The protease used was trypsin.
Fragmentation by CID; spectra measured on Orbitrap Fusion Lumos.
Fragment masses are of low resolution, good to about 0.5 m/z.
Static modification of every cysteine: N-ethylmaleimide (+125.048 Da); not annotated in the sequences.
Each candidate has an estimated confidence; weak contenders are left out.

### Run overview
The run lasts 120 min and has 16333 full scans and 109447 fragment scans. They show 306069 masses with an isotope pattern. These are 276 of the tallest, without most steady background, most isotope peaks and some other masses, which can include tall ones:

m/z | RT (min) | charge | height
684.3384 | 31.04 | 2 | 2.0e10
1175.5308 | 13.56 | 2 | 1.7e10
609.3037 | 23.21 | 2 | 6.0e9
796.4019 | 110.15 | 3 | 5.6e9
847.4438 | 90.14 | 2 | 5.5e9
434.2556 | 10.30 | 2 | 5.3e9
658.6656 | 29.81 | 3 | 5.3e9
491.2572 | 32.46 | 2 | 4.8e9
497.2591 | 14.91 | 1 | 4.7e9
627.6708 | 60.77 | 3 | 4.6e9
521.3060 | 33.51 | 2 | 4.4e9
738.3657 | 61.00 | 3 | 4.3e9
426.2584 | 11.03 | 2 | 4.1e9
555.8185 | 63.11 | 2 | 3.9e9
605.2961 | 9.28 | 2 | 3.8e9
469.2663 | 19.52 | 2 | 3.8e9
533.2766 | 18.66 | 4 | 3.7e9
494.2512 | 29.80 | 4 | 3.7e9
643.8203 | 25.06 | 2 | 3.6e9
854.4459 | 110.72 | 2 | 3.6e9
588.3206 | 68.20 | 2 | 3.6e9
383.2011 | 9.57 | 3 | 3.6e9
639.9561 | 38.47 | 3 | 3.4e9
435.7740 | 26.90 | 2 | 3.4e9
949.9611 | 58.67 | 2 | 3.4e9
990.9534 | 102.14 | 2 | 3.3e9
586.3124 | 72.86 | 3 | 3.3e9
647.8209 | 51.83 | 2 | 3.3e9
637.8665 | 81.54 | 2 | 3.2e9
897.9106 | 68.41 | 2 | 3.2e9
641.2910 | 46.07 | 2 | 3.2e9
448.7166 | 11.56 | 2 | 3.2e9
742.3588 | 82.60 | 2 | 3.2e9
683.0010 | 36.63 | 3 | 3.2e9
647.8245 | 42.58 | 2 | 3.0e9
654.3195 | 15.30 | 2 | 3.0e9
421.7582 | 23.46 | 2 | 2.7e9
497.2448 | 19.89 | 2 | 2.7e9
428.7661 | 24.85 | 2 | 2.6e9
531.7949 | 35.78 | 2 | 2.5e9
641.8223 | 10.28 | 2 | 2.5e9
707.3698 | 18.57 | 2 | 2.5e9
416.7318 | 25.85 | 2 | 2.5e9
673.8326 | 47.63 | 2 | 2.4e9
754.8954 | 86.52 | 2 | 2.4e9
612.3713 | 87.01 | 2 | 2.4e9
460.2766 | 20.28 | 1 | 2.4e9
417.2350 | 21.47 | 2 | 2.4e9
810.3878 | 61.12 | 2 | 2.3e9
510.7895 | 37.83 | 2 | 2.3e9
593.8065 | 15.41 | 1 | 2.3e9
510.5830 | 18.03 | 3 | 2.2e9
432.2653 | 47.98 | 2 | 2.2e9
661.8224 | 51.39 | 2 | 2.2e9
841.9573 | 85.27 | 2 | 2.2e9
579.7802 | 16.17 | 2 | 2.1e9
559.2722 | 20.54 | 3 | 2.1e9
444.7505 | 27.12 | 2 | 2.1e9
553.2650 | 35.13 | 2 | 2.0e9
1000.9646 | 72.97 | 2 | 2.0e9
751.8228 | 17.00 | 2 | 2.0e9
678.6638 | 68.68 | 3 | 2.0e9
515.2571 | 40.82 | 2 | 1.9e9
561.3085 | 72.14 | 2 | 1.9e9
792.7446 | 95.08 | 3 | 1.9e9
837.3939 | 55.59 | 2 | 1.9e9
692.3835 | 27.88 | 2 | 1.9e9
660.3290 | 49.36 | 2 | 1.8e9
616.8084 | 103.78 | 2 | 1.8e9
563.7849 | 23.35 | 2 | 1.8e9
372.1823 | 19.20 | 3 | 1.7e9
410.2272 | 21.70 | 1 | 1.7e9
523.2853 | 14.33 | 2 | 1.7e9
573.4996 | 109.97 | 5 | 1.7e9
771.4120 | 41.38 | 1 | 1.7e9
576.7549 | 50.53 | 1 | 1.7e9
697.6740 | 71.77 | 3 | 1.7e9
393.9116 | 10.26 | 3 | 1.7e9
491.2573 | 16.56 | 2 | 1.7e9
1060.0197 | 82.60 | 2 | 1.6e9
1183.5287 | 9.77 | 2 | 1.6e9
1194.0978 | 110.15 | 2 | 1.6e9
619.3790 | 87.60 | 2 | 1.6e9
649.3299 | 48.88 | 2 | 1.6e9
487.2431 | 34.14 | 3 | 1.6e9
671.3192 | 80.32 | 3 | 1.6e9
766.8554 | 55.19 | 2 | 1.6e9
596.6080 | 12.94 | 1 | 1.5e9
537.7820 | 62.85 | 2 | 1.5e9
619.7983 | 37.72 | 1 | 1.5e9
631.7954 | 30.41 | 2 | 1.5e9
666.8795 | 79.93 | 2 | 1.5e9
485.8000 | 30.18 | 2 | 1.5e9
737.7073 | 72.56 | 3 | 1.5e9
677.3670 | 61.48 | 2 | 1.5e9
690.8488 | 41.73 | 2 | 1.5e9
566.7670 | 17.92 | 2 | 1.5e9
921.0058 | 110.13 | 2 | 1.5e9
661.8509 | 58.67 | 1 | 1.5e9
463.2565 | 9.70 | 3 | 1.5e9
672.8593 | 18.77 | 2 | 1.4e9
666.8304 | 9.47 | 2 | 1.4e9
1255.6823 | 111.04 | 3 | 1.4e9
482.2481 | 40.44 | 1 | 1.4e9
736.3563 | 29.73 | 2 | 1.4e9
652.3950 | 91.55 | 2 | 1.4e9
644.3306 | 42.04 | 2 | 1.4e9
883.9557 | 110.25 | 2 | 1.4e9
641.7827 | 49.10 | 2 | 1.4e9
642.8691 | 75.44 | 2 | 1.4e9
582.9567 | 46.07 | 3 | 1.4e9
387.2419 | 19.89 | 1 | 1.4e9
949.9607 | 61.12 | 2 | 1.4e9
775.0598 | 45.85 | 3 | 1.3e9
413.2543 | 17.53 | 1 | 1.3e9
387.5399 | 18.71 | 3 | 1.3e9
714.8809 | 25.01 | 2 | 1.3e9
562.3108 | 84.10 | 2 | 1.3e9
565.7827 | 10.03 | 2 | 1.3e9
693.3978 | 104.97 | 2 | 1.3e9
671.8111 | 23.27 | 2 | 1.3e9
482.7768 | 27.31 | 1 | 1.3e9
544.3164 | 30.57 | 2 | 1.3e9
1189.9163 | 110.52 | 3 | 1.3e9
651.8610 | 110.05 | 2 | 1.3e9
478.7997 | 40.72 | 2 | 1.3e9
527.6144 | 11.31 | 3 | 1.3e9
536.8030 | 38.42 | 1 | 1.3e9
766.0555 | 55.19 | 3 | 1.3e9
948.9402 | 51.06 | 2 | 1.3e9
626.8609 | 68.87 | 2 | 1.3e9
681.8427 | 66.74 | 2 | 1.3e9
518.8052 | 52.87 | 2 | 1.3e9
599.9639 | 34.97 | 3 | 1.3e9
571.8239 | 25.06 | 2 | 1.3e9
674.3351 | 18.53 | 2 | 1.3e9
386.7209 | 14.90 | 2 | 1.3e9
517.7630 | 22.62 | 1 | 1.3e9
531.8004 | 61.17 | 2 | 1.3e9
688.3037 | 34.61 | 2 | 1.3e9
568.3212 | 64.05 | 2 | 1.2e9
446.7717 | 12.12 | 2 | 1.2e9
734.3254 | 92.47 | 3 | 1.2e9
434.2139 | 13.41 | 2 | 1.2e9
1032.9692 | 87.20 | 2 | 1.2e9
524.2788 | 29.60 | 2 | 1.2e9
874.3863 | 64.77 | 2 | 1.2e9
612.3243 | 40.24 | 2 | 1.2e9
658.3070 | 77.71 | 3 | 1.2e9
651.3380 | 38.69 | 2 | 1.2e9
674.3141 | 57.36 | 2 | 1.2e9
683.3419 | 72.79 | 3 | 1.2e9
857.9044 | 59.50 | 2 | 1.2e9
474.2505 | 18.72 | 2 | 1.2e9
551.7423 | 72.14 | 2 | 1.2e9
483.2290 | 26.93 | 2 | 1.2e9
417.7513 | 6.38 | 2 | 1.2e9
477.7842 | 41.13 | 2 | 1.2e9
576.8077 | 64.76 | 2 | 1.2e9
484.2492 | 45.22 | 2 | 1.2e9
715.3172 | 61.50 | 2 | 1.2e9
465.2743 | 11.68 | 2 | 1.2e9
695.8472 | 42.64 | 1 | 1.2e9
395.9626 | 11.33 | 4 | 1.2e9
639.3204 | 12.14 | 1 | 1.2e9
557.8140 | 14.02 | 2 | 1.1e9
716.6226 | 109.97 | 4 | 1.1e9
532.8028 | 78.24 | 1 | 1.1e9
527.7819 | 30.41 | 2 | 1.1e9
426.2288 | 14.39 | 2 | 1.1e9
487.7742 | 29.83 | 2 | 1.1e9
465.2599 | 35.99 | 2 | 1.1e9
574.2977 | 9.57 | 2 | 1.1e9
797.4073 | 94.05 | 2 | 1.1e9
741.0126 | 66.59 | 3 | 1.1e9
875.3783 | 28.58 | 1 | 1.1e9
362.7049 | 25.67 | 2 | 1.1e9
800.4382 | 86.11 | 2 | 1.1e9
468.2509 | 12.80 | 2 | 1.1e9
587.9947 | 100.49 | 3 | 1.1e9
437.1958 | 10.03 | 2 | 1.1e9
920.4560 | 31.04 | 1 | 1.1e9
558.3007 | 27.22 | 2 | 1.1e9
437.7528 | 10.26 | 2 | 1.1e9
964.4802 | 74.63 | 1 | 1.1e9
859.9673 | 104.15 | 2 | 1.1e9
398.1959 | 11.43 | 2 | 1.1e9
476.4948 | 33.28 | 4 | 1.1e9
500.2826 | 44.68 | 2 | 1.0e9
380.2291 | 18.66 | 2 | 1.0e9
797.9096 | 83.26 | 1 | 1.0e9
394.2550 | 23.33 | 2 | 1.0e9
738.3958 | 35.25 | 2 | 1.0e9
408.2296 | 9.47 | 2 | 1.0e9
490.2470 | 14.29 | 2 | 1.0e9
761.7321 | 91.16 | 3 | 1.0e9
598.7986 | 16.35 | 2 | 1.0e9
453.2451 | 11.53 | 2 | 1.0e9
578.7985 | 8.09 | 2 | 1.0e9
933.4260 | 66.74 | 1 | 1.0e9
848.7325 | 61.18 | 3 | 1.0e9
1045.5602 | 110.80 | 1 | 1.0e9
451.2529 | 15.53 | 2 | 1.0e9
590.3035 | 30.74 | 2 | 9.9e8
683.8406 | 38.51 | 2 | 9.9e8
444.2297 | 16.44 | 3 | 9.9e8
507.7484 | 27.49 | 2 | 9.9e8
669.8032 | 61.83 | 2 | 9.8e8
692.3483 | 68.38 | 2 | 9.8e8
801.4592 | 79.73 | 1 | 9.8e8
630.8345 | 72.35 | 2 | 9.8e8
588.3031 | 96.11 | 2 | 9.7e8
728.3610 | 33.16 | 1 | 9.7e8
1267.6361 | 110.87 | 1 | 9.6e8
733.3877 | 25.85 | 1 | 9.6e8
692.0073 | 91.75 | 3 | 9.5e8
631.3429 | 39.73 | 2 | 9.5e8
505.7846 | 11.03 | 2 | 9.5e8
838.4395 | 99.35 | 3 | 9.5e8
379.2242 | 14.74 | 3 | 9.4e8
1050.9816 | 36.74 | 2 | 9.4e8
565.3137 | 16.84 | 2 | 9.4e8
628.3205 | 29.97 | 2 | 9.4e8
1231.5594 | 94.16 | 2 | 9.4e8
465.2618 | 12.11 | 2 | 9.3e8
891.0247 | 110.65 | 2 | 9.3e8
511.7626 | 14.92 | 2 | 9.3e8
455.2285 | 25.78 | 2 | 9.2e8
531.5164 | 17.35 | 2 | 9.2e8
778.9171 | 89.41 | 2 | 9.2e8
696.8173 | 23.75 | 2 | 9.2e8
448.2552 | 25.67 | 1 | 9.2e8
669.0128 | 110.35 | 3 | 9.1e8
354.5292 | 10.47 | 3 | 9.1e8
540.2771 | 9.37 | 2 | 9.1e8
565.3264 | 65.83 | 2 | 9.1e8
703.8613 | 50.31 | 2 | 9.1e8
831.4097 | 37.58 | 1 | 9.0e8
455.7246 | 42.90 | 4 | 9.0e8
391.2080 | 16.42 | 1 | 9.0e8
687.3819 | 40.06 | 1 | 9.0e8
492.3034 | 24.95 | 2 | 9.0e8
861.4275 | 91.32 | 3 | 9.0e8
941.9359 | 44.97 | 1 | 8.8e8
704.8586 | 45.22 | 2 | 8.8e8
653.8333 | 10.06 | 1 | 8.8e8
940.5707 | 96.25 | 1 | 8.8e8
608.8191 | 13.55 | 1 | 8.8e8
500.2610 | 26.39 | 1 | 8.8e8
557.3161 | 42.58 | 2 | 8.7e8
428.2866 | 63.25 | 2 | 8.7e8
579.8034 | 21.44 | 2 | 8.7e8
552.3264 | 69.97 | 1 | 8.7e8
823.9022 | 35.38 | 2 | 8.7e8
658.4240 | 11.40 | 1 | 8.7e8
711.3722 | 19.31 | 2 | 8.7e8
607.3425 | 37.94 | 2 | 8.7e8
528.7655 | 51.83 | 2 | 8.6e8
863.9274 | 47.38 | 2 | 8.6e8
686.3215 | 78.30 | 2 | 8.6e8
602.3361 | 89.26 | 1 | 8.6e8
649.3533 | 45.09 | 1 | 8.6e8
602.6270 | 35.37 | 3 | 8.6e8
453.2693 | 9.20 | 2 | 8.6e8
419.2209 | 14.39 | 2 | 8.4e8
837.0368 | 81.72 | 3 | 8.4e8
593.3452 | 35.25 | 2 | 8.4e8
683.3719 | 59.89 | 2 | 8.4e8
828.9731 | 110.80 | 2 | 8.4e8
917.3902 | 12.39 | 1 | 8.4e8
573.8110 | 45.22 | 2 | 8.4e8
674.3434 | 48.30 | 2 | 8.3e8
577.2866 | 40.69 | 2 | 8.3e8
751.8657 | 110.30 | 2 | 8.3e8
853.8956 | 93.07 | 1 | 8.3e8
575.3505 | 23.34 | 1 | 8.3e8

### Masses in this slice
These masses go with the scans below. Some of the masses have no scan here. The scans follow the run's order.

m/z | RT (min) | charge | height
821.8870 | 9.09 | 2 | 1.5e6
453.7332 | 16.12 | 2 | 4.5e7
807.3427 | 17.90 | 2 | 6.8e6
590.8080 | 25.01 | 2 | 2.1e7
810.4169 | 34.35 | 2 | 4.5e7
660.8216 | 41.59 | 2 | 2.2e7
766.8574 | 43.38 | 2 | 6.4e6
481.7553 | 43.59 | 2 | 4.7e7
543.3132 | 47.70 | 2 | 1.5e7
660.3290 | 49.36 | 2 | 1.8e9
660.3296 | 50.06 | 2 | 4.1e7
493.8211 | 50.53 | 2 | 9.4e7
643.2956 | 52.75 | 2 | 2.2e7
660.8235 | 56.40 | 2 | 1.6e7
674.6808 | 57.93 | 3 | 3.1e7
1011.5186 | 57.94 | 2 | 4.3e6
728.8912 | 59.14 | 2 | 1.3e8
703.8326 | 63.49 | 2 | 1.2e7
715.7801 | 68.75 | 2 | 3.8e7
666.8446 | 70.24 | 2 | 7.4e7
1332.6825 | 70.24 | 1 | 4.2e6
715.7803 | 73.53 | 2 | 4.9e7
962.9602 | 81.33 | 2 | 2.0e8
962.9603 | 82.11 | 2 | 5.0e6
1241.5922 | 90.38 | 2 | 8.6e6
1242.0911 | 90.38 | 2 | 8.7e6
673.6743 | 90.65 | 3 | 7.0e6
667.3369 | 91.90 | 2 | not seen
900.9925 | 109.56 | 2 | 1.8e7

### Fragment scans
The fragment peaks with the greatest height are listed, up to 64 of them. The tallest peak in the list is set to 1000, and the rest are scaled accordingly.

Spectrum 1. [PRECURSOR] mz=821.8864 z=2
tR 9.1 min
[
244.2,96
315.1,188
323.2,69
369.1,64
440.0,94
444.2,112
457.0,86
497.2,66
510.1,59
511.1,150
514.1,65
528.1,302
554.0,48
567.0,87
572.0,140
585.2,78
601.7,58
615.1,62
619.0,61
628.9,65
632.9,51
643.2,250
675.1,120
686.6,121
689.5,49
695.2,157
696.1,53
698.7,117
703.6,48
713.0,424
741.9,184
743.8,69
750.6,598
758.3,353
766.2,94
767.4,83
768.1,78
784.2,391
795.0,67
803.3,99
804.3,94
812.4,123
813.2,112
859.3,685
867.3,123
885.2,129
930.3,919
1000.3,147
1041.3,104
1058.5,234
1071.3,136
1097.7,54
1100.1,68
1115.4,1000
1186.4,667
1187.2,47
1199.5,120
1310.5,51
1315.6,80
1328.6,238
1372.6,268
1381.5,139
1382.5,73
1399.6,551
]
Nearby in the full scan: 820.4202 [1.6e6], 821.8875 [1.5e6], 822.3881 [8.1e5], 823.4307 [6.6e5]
Assignment: AAQGEAGQATDAQEAPK
Confidence: almost certain, 99%
Identified fragments: 244.2: y2, 315.1: y3, 444.2: y4, 572.0: y5, 643.2: y6, 758.3: y7, 859.3: y8, 930.3: y9, 1058.5: y10, 1115.4: y11, 1186.4: y12, 1315.6: y13, 1372.6: y14, 686.6: y14++, 750.6: y15++, 457.0: b5, 528.1: b6, 585.2: b7, 713.0: b8, 784.2: b9, 885.2: b10, 1000.3: b11, 1071.3: b12, 1199.5: b13, 1328.6: b14, 1399.6: b15, 1041.3: y10-NH3, 741.9: y15-H2O++, 440.0: b5-NH3, 510.1: b6-H2O, 511.1: b6-NH3, 567.0: b7-H2O, 695.2: b8-H2O, 766.2: b9-H2O, 867.3: b10-H2O, 1310.5: b14-H2O, 1381.5: b15-H2O

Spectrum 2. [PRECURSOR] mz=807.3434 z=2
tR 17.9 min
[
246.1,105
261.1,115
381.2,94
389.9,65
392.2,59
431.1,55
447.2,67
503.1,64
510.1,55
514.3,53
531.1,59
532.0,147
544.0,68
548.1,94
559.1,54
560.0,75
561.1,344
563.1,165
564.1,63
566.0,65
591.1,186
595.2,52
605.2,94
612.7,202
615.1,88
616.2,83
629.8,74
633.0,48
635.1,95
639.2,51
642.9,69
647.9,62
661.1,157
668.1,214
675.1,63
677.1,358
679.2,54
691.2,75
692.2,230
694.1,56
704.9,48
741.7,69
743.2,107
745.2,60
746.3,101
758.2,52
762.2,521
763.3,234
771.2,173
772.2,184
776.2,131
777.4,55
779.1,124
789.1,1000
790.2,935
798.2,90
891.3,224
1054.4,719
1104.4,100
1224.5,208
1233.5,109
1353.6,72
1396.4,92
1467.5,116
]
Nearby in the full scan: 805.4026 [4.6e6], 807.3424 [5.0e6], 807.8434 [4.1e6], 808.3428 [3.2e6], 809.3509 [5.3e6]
Assignment: MEEGIYDHEEYAK
Confidence: almost certain, 99%
Identified fragments: 381.2: y3, 639.2: y5, 776.2: y6, 891.3: y7, 1054.4: y8, 1224.5: y10, 612.7: y10++, 1353.6: y11, 677.1: y11++, 741.7: y12++, 261.1: b2, 447.2: b4, 1104.4: b9, 1233.5: b10, 1396.4: b11, 1467.5: b12, 798.2: precursor-H2O++, 777.4: y6 13C

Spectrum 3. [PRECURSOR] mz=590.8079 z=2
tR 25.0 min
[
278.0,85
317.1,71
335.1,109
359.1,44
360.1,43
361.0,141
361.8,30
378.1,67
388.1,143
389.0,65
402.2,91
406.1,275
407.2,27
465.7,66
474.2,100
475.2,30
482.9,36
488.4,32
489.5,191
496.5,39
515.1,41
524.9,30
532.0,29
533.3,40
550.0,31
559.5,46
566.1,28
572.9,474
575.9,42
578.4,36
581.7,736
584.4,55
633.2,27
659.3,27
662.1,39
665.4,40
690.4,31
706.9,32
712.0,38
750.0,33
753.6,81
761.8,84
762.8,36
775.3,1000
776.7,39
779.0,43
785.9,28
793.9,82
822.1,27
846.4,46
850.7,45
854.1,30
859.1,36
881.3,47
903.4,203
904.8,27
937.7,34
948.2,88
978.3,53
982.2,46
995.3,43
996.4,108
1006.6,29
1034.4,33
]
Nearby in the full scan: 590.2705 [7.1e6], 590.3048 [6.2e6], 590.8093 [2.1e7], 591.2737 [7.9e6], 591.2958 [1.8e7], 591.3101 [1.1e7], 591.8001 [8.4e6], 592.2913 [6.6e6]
Assignment: YNGAPYIVQR
Confidence: more likely than not, 80%
Identified fragments: 402.2: y3, 775.3: y6, 846.4: y7, 903.4: y8, 278.0: b2, 335.1: b3, 406.1: b4, 1006.6: b9, 317.1: b3-H2O, 388.1: b4-H2O, 378.1: a4, 581.7: precursor-H2O++, 407.2: b4 13C

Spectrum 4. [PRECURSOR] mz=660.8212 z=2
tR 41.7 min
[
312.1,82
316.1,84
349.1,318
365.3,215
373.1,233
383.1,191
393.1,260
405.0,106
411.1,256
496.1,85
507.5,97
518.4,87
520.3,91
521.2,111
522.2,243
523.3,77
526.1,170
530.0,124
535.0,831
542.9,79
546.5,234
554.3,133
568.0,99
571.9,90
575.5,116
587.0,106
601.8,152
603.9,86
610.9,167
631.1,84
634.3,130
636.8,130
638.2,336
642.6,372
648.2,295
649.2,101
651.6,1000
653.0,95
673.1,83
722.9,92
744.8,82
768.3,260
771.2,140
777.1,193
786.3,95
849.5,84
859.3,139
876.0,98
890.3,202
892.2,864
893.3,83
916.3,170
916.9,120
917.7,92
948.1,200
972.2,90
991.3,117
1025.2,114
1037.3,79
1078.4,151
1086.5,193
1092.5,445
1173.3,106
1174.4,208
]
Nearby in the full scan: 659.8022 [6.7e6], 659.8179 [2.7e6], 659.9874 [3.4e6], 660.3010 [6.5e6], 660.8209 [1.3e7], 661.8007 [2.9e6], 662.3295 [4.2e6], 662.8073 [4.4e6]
Assignment: EVTVDEIN(deam)AAMK
Confidence: highly likely, 95%
Identified fragments: 349.1: y3, 535.0: y5, 648.2: y6, 777.1: y7, 892.2: y8, 991.3: y9, 496.1: y9++, 1092.5: y10, 673.1: b6, 786.3: b7, 972.2: b9, 1174.4: b11, 312.1: b3-H2O, 411.1: b4-H2O, 526.1: b5-H2O, 768.3: b7-H2O, 651.6: precursor-H2O++, 649.2: y6 13C, 893.3: y8 13C

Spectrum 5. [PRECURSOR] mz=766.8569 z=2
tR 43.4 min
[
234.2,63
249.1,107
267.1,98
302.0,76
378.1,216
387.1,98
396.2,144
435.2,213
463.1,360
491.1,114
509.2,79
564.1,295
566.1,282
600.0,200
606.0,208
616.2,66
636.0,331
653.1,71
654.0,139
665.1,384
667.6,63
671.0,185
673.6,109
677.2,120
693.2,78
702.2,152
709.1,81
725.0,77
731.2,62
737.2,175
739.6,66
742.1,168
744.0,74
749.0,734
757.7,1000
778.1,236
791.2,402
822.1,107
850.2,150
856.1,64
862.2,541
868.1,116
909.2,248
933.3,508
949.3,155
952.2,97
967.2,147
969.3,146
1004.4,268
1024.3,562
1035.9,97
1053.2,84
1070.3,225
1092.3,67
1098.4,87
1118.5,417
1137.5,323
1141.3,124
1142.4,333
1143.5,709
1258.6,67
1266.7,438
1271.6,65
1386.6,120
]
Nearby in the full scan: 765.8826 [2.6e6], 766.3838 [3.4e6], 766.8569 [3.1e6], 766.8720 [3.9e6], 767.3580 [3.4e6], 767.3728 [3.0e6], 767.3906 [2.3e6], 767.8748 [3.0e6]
Assignment: EHEIDMIVMGSSGK
Confidence: almost certain, 99%
Identified fragments: 378.1: y4, 435.2: y5, 566.1: y6, 665.1: y7, 778.1: y8, 909.2: y9, 1024.3: y10, 1137.5: y11, 1266.7: y12, 702.2: y13++, 267.1: b2, 396.2: b3, 509.2: b4, 868.1: b7, 967.2: b8, 1098.4: b9, 1386.6: b13, 693.2: y13-H2O++, 249.1: b2-H2O, 491.1: b4-H2O, 606.0: b5-H2O, 737.2: b6-H2O, 850.2: b7-H2O, 949.3: b8-H2O, 757.7: precursor-H2O++

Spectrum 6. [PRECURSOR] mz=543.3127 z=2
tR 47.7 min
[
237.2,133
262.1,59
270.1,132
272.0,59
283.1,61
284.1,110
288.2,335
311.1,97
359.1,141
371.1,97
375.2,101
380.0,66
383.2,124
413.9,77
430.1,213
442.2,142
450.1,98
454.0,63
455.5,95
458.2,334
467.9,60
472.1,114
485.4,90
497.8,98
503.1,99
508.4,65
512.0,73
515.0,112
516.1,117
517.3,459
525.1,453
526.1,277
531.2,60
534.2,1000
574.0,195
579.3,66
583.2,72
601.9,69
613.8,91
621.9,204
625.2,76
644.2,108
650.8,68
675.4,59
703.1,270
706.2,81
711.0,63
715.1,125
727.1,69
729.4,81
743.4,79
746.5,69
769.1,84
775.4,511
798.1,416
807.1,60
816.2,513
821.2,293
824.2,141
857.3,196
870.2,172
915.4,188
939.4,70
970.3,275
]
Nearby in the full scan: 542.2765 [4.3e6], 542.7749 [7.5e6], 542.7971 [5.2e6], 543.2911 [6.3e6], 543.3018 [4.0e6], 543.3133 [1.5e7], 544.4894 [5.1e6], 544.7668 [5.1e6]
Assignment: GLVIEAQLDK
Confidence: almost certain, 99%
Identified fragments: 262.1: y2, 375.2: y3, 503.1: y4, 574.0: y5, 288.2: y5++, 703.1: y6, 816.2: y7, 915.4: y8, 458.2: y8++, 270.1: b3, 383.2: b4, 512.0: b5, 583.2: b6, 711.0: b7, 824.2: b8, 939.4: b9, 807.1: b8-NH3, 534.2: precursor-H2O++

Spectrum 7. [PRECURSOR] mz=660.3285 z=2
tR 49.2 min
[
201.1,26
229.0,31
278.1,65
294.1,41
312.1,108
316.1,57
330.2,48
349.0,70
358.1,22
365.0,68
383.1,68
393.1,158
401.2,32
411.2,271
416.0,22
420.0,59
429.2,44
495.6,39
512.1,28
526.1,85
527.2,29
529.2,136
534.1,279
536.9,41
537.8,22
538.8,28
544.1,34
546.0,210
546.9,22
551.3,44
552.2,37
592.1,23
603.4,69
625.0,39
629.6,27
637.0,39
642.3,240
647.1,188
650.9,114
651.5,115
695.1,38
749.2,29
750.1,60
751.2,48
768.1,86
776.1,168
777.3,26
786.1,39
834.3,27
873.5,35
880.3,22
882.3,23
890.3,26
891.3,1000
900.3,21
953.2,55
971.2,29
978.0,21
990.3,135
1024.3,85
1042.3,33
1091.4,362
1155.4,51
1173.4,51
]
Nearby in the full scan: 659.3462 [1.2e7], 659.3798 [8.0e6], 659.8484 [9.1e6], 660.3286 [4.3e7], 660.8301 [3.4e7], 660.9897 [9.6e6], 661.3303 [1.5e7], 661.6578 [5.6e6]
Assignment: EVTVDEINAAMK
Confidence: almost certain, 99%
Identified fragments: 278.1: y2, 349.0: y3, 420.0: y4, 534.1: y5, 647.1: y6, 776.1: y7, 891.3: y8, 990.3: y9, 495.6: y9++, 1091.4: y10, 546.0: y10++, 229.0: b2, 330.2: b3, 429.2: b4, 544.1: b5, 900.3: b8, 971.2: b9, 1042.3: b10, 312.1: b3-H2O, 411.2: b4-H2O, 526.1: b5-H2O, 768.1: b7-H2O, 882.3: b8-H2O, 1024.3: b10-H2O, 1155.4: b11-H2O, 201.1: a2, 401.2: a4, 651.5: precursor-H2O++, 527.2: b5-H2O 13C

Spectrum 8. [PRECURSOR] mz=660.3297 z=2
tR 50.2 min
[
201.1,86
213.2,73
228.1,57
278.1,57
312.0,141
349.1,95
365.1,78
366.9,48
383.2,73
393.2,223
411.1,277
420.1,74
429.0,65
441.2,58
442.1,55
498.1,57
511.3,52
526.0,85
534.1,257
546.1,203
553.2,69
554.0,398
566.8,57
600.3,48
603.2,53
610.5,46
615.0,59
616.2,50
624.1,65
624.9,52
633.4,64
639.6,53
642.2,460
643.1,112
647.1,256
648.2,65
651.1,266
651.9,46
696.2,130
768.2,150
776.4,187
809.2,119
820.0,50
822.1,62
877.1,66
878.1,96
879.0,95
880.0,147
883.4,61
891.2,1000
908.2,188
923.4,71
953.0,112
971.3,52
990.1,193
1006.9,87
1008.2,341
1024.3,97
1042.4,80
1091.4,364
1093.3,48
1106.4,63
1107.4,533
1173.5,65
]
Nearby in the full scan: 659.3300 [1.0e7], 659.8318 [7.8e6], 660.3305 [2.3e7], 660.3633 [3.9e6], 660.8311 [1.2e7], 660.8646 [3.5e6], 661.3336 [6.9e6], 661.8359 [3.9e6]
The same precursor as scan 7. Recurring here: scan 7's b10, y3, y4, y5, y6, y8, y10 and y10++.
Assignment: EVTVDEINAAMK
Confidence: almost certain, 99%
Identified fragments: 349.1: y3, 420.1: y4, 534.1: y5, 647.1: y6, 891.2: y8, 1091.4: y10, 546.1: y10++, 429.0: b4, 971.3: b9, 1042.4: b10, 312.0: b3-H2O, 411.1: b4-H2O, 526.0: b5-H2O, 768.2: b7-H2O, 1024.3: b10-H2O, 651.1: precursor-H2O++, 648.2: y6 13C

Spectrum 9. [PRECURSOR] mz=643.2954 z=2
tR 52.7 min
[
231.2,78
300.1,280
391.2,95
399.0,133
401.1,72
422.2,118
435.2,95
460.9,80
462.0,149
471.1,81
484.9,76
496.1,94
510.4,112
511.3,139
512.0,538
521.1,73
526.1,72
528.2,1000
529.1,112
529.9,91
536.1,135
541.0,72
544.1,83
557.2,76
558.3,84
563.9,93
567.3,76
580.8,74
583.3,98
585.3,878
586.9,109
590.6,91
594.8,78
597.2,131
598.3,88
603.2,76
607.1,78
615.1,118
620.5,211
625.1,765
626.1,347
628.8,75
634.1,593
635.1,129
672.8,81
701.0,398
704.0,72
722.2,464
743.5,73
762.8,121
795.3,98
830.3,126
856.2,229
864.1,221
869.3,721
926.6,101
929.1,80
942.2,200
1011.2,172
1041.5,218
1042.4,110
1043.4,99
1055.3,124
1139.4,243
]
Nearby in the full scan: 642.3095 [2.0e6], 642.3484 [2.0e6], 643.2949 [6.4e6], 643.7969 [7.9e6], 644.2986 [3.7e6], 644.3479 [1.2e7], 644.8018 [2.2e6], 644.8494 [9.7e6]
Assignment: DDSVFHYFQK
Confidence: almost certain, 99%
Identified fragments: 422.2: y3, 722.2: y5, 869.3: y6, 435.2: y6++, 484.9: y7++, 1055.3: y8, 528.2: y8++, 563.9: b5, 701.0: b6, 864.1: b7, 1011.2: b8, 1139.4: b9, 567.3: y4-H2O, 399.0: b4-H2O, 536.1: a5, 585.3: y9++ or y4, 634.1: precursor-H2O++

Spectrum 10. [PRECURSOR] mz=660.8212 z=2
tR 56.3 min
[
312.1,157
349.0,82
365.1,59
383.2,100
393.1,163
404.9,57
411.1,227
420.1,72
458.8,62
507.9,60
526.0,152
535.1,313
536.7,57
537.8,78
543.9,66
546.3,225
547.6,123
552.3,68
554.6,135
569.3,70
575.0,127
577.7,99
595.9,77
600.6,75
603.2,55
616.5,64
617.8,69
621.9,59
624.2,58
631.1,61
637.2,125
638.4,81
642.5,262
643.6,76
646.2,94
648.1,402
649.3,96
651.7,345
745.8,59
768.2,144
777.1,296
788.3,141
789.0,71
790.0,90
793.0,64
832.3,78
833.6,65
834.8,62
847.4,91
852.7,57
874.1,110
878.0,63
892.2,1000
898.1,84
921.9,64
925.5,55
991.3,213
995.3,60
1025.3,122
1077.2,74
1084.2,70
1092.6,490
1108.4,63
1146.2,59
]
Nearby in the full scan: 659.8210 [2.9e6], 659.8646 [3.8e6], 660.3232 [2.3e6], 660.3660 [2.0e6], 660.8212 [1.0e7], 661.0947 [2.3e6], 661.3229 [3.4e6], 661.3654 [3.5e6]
Same precursor as scan 4, but 15 min later. Recurring here: that scan's y3, y5, y6, y7, y8, y9 and y10.
Assignment: EVTVDEIN(deam)AAMK
Confidence: almost certain, 98%
Identified fragments: 349.0: y3, 420.1: y4, 535.1: y5, 648.1: y6, 777.1: y7, 892.2: y8, 991.3: y9, 1092.6: y10, 543.9: b5, 631.1: y6-NH3, 312.1: b3-H2O, 411.1: b4-H2O, 526.0: b5-H2O, 768.2: b7-H2O, 1025.3: b10-H2O, 651.7: precursor-H2O++

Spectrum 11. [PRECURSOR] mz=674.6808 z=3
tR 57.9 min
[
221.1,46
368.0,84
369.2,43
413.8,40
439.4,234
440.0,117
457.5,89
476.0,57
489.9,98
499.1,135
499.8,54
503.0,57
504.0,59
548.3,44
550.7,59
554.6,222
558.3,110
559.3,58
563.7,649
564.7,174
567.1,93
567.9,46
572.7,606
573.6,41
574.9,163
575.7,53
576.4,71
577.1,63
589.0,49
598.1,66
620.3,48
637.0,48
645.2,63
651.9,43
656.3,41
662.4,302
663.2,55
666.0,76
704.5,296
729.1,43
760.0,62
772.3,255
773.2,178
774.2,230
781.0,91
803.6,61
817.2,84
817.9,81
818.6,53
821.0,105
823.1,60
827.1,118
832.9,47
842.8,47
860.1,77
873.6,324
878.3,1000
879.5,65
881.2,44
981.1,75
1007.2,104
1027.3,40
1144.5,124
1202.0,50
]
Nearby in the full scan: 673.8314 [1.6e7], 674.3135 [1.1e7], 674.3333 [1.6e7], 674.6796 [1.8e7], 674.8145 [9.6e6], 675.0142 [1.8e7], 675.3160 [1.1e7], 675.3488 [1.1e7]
Assignment: VRPEFVVSTEPTDGGIYR
Confidence: highly likely, 90%
Identified fragments: 781.0: y7, 878.3: y8, 439.4: y8++, 1007.2: y9, 504.0: y9++, 554.6: y10++, 598.1: y11++, 827.1: b7, 457.5: b8++, 1144.5: b10, 572.7: b10++, 729.1: b13++, 842.8: b16++, 489.9: y4-H2O, 499.1: b9-H2O++, 563.7: b10-H2O++

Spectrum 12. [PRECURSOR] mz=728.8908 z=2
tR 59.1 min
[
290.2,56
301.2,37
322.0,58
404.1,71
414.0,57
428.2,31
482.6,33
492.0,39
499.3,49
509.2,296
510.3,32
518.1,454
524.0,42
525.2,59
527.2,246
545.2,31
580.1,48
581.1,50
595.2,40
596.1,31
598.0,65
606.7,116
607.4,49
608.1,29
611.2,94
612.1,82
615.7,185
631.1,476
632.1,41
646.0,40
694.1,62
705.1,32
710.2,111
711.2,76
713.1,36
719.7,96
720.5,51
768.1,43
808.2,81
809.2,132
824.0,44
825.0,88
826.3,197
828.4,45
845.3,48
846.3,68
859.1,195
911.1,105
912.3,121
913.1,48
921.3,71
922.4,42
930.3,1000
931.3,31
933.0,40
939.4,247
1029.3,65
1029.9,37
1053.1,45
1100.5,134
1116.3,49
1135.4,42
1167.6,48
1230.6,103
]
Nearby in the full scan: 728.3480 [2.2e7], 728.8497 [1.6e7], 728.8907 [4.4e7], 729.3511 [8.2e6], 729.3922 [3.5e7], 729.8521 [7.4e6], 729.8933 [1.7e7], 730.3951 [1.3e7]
Assignment: LINSVAEVINNDR
Confidence: almost certain, 99%
Identified fragments: 404.1: y3, 518.1: y4, 631.1: y5, 859.1: y7, 930.3: y8, 1029.3: y9, 1116.3: y10, 1230.6: y11, 615.7: y11++, 428.2: b4, 527.2: b5, 826.3: b8, 939.4: b9, 1167.6: b11, 713.1: y6-NH3, 912.3: y8-H2O, 606.7: y11-H2O++, 509.2: b5-H2O, 581.1: b6-NH3, 710.2: b7-NH3, 808.2: b8-H2O, 809.2: b8-NH3, 719.7: precursor-H2O++, 632.1: y5 13C, 913.1: y8-H2O 13C, 931.3: y8 13C

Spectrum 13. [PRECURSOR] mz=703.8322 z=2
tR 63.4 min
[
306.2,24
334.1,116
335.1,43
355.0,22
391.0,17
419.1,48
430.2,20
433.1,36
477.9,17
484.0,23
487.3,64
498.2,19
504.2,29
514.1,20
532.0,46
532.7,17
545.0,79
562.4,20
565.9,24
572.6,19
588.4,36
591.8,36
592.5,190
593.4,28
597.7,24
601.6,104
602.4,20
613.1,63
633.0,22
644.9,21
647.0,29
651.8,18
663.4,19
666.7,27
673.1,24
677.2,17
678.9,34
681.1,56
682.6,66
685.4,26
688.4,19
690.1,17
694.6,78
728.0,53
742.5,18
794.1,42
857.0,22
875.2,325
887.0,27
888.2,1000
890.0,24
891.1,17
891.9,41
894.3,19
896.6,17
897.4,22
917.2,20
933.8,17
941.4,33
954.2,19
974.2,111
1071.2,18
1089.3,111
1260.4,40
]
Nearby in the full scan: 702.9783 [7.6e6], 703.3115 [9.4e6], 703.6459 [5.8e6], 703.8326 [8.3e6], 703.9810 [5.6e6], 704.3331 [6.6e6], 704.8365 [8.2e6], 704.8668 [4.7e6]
Assignment: GFIDVFDEEAHK
Confidence: almost certain, 99%
Identified fragments: 355.0: y3, 484.0: y4, 613.1: y5, 728.0: y6, 875.2: y7, 974.2: y8, 1089.3: y9, 545.0: y9++, 601.6: y10++, 433.1: b4, 532.0: b5, 794.1: b7, 1260.4: b11, 857.0: y7-H2O, 592.5: y10-H2O++, 504.2: a5, 694.6: precursor-H2O++

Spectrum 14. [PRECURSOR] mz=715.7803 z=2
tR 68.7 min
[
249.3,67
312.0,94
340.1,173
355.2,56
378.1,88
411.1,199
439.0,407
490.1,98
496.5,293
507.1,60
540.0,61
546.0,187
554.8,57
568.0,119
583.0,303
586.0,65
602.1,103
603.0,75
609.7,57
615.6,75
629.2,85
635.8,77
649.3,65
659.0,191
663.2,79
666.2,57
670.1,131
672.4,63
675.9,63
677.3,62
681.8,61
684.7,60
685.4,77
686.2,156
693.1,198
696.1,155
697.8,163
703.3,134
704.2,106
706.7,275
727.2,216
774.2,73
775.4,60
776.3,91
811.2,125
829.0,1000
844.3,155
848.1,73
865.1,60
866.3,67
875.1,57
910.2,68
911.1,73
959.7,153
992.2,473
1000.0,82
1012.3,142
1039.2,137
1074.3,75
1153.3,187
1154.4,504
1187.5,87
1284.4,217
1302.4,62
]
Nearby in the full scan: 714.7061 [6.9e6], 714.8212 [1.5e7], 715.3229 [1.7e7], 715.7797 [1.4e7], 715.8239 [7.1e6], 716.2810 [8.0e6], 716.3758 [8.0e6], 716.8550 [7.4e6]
Assignment: (pyro)-QCVYDMCAHK
Confidence: almost certain, 98%
Identified fragments: 355.2: y3, 583.0: y4, 829.0: y6, 992.2: y7, 496.5: y7++, 546.0: y8++, 340.1: b2, 439.0: b3, 602.1: b4, 848.1: b6, 1284.4: b9, 811.2: y6-H2O, 1074.3: y8-NH3, 1302.4: y9-NH3, 312.0: a2, 411.1: a3, 706.7: precursor-H2O++

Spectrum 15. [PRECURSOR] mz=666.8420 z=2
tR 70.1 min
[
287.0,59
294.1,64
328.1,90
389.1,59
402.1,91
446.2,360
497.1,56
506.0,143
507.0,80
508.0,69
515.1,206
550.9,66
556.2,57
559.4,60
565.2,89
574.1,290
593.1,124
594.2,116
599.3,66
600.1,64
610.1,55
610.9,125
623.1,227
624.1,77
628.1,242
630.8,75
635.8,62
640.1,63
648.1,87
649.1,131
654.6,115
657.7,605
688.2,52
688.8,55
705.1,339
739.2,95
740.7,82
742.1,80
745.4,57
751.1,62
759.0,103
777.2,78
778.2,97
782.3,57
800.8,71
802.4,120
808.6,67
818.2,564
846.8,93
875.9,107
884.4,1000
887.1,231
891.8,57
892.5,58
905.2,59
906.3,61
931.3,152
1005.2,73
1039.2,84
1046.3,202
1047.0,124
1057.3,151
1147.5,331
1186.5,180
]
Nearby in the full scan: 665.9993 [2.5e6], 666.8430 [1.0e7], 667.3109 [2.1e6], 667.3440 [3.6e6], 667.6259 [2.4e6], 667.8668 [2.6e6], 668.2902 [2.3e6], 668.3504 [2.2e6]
Assignment: NATDILMQGLEK
Confidence: almost certain, 99%
Identified fragments: 389.1: y3, 446.2: y4, 574.1: y5, 705.1: y6, 818.2: y7, 931.3: y8, 1046.3: y9, 1147.5: y10, 287.0: b3, 402.1: b4, 515.1: b5, 628.1: b6, 759.0: b7, 887.1: b8, 1057.3: b10, 1186.5: b11, 556.2: y5-H2O, 688.2: y6-NH3, 497.1: b5-H2O, 610.1: b6-H2O, 742.1: b7-NH3, 1039.2: b10-H2O, 657.7: precursor-H2O++

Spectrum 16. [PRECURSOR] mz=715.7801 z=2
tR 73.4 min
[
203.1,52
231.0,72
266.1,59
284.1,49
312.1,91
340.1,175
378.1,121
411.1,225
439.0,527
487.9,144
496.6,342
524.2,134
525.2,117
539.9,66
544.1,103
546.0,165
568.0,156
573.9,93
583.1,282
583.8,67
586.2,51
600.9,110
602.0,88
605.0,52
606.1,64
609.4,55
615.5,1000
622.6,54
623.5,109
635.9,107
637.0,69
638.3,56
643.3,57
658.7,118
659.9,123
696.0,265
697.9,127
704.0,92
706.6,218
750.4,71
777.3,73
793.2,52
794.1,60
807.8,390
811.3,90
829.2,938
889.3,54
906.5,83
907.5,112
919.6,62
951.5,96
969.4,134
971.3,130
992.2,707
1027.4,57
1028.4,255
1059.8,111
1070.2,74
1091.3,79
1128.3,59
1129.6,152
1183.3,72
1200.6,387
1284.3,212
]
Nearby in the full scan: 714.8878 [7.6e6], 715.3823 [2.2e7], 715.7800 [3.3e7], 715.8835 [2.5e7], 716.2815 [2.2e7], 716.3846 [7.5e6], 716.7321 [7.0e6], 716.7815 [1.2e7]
Same precursor as scan 14, but 5 min later. The peaks in common include scan 14's b2, b3, b9, y4, y6, y7 and y7++.
Assignment: (pyro)-QCVYDMCAHK
Confidence: almost certain, 99%
Identified fragments: 284.1: y2, 583.1: y4, 829.2: y6, 992.2: y7, 496.6: y7++, 1091.3: y8, 340.1: b2, 439.0: b3, 1284.3: b9, 266.1: y2-H2O, 312.1: a2, 411.1: a3, 706.6: precursor-H2O++

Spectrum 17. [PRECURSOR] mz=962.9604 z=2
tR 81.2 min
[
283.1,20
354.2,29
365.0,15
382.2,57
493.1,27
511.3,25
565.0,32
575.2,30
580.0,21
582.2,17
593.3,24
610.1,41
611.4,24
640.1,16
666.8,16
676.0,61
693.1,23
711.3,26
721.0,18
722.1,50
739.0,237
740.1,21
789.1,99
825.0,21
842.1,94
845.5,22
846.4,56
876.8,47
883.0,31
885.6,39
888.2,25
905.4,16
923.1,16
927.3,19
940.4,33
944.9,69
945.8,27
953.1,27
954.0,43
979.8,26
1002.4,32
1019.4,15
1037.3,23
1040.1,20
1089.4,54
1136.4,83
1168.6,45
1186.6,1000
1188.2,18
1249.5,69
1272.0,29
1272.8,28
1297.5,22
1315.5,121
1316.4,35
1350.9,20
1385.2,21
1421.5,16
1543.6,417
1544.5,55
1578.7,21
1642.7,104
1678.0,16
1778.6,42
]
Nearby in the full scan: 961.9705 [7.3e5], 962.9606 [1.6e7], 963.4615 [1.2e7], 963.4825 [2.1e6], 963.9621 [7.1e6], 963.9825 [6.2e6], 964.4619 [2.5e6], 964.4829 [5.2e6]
Assignment: PGQVCEPSGGVLTCVTK
Confidence: almost certain, 99%
Identified fragments: 575.2: y4, 789.1: y6, 1002.4: y9, 1089.4: y10, 1186.6: y11, 1315.5: y12, 1543.6: y13, 1642.7: y14, 283.1: b3, 382.2: b4, 610.1: b5, 1037.3: b10, 1136.4: b11, 1249.5: b12, 1578.7: b14, 1778.6: b16, 1168.6: y11-H2O, 1297.5: y12-H2O, 876.8: y15-H2O++, 365.0: b4-NH3, 722.1: b6-NH3, 1019.4: b10-H2O, 354.2: a4, 711.3: a6, 954.0: precursor-H2O++, 1316.4: y12 13C, 1544.5: y13 13C

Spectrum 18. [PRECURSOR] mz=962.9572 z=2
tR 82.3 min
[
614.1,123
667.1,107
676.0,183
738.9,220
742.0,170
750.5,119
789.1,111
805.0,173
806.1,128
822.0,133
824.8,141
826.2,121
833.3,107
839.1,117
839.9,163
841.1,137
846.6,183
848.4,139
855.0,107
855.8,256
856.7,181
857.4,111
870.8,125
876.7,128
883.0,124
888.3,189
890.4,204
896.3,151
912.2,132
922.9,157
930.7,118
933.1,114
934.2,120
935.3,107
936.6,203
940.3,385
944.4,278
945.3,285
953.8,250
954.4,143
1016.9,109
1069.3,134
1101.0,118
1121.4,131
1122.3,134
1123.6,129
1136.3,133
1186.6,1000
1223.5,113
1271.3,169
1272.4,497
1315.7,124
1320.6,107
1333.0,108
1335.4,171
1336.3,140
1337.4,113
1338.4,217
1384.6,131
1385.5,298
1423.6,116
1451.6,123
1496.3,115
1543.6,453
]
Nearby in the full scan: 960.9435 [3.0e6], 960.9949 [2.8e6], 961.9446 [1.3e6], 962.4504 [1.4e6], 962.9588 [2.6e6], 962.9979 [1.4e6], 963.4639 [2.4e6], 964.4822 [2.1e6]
Same precursor as scan 17. Shared peaks include scan 17's b11, y6, y11 and y13.
Assignment: PGQVCEPSGGVLTCVTK
Confidence: almost certain, 99%
Identified fragments: 676.0: y5, 789.1: y6, 888.3: y7, 945.3: y8, 1186.6: y11, 1543.6: y13, 738.9: b6, 1136.3: b11, 953.8: precursor-H2O++

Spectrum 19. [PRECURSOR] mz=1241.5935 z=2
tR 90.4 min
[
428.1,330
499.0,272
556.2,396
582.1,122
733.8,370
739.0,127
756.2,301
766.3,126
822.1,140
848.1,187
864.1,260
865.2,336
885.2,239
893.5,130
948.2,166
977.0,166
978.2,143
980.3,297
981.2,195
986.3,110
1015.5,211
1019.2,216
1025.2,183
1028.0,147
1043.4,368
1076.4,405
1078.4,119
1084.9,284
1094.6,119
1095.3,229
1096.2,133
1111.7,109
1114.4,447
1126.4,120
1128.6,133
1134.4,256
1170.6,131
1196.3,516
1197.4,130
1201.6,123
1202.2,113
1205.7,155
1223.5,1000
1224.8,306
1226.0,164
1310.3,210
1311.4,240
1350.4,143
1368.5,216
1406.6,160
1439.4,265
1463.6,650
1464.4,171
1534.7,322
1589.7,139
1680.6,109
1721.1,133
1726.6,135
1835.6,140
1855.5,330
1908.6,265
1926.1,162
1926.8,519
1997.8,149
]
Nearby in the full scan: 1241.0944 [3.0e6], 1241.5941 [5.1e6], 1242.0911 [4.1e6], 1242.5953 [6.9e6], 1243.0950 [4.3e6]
Assignment: DVVLGYDDAAGYEAGTESIGAPVGR
Confidence: almost certain, 99%
Identified fragments: 428.1: y4, 499.0: y5, 556.2: y6, 756.2: y8, 885.2: y9, 986.3: y10, 1043.4: y11, 1114.4: y12, 1406.6: y14, 1463.6: y15, 1534.7: y16, 1835.6: y19, 1084.9: y22++, 1134.4: y23++, 948.2: b9, 1019.2: b10, 1076.4: b11, 1368.5: b13, 1439.4: b14, 1726.6: b17, 1926.8: b19, 1350.4: b13-H2O, 1908.6: b19-H2O

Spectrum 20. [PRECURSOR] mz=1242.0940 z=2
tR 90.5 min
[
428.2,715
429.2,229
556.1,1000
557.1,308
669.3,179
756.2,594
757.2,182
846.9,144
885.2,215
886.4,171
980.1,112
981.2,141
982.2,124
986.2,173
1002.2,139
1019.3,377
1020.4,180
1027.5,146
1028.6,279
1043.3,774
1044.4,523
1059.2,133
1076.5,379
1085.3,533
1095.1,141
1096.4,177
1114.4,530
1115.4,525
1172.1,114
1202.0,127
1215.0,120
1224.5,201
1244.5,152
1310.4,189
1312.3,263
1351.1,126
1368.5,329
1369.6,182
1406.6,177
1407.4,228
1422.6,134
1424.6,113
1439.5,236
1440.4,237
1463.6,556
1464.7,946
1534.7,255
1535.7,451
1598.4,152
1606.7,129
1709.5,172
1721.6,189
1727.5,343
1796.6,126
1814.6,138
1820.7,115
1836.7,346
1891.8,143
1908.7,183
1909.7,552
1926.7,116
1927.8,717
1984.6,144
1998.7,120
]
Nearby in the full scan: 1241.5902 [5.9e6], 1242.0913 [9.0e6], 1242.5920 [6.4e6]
Assignment: DVVLGYDDAAGYEAGTESIGAPVGR with an M+1 precursor
Confidence: almost certain, 99%
Identified fragments: 428.2: y4, 556.1: y6, 669.3: y7, 756.2: y8, 885.2: y9, 986.2: y10, 1043.3: y11, 1114.4: y12, 1406.6: y14, 1463.6: y15, 1534.7: y16, 1998.7: y20, 1028.6: y21++, 1085.3: y22++, 1019.3: b10, 1076.5: b11, 1368.5: b13, 1439.5: b14, 1926.7: b19, 1096.4: y12-H2O, 1908.7: b19-H2O, 429.2: y4 13C, 557.1: y6 13C, 757.2: y8 13C, 1020.4: b10 13C, 1044.4: y11 13C, 1369.6: b13 13C, 1440.4: b14 13C

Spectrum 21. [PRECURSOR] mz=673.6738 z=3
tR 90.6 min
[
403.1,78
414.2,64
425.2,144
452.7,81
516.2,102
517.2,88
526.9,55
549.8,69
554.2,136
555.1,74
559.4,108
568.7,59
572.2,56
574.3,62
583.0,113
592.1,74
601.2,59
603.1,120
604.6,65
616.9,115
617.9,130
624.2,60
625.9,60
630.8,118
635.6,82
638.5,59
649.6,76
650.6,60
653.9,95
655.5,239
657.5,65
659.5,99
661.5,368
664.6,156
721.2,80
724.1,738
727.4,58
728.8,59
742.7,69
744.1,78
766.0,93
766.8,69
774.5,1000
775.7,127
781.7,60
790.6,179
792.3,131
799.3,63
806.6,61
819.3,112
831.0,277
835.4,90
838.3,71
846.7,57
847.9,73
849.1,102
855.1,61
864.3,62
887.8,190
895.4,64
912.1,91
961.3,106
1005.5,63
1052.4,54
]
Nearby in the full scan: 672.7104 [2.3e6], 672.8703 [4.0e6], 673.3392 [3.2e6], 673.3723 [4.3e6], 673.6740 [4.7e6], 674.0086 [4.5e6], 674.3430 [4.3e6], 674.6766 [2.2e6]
Assignment: EDLLTSVHVEEYSLEVR with an M+1 precursor
Confidence: almost certain, 99%
Identified fragments: 403.1: y3, 516.2: y4, 603.1: y5, 630.8: y10++, 724.1: y12++, 774.5: y13++, 831.0: y14++, 887.8: y15++, 572.2: b5, 617.9: b11-H2O++, 554.2: b5-H2O or y14+++

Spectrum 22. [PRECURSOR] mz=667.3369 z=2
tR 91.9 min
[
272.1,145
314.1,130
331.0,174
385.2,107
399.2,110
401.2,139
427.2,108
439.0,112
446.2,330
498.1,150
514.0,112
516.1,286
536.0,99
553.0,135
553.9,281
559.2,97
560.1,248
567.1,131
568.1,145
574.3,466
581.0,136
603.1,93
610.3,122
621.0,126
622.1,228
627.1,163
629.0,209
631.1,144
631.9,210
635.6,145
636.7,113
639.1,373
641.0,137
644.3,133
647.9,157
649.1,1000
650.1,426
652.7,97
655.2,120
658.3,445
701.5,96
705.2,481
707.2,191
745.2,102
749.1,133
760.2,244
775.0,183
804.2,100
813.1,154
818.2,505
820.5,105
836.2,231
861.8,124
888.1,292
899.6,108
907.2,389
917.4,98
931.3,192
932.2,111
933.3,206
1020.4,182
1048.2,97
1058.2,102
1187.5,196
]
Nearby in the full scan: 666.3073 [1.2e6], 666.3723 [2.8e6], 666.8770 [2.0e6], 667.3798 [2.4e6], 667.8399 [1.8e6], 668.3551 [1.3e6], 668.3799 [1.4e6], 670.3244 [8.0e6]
Relative to scan 15, this peptide measures about 0.99 Da heavier. The peaks in common include scan 15's y4, y5, y6, y7 and y8.
Assignment: N(deam)ATDILMQGLEK
Confidence: highly likely, 95%
Identified fragments: 446.2: y4, 574.3: y5, 705.2: y6, 818.2: y7, 931.3: y8, 516.1: b5, 629.0: b6, 760.2: b7, 888.1: b8, 1187.5: b11, 498.1: b5-H2O, 658.3: precursor-H2O++, 932.2: y8 13C

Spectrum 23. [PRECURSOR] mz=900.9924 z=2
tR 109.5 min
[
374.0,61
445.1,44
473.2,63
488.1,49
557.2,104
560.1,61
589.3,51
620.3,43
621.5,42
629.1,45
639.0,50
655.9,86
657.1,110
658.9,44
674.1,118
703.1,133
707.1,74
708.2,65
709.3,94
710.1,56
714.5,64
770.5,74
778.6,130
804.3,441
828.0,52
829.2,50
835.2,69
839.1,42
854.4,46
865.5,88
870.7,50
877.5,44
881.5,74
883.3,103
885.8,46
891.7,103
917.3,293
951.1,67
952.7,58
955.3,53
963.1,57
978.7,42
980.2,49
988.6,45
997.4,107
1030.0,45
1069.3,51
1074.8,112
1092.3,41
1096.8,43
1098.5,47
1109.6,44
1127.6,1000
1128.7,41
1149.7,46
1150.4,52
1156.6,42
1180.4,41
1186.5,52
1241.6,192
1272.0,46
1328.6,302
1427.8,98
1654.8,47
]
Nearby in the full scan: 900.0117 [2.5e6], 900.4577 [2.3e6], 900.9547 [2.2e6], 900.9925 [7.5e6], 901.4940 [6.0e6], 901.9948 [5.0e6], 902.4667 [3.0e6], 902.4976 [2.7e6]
Assignment: MLEVSNPILTNTDLLK
Confidence: almost certain, 99%
Identified fragments: 488.1: y4, 589.3: y5, 703.1: y6, 804.3: y7, 917.3: y8, 1127.6: y10, 1241.6: y11, 1328.6: y12, 1427.8: y13, 778.6: y14++, 374.0: b3, 473.2: b4, 560.1: b5, 674.1: b6, 997.4: b9, 1098.5: b10, 1654.8: b15, 1109.6: y10-H2O, 655.9: y12-H2O++, 657.1: b6-NH3, 445.1: a4, 891.7: precursor-H2O++, 1128.7: y10 13C

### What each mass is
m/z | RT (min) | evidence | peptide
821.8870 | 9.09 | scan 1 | AAQGEAGQATDAQEAPK
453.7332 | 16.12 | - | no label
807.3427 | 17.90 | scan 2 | MEEGIYDHEEYAK
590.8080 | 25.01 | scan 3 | YNGAPYIVQR (uncertain)
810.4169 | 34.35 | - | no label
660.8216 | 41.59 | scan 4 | EVTVDEIN(deam)AAMK
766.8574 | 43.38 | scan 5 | EHEIDMIVMGSSGK
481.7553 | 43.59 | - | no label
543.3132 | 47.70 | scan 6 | GLVIEAQLDK
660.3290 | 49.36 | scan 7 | EVTVDEINAAMK
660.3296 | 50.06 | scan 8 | EVTVDEINAAMK
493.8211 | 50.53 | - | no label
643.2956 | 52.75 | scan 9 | DDSVFHYFQK
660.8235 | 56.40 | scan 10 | EVTVDEIN(deam)AAMK
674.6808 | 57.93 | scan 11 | VRPEFVVSTEPTDGGIYR
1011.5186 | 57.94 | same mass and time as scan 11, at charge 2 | VRPEFVVSTEPTDGGIYR
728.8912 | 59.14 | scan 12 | LINSVAEVINNDR
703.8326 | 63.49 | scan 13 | GFIDVFDEEAHK
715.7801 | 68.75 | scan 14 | (pyro)-QCVYDMCAHK
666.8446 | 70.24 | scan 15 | NATDILMQGLEK
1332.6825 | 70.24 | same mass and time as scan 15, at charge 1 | NATDILMQGLEK
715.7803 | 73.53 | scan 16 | (pyro)-QCVYDMCAHK
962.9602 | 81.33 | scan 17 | PGQVCEPSGGVLTCVTK
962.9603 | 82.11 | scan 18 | PGQVCEPSGGVLTCVTK
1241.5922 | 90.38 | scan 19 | DVVLGYDDAAGYEAGTESIGAPVGR
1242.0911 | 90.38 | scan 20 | DVVLGYDDAAGYEAGTESIGAPVGR with an M+1 precursor
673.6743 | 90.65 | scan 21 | EDLLTSVHVEEYSLEVR with an M+1 precursor
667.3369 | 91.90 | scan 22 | N(deam)ATDILMQGLEK
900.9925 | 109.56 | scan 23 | MLEVSNPILTNTDLLK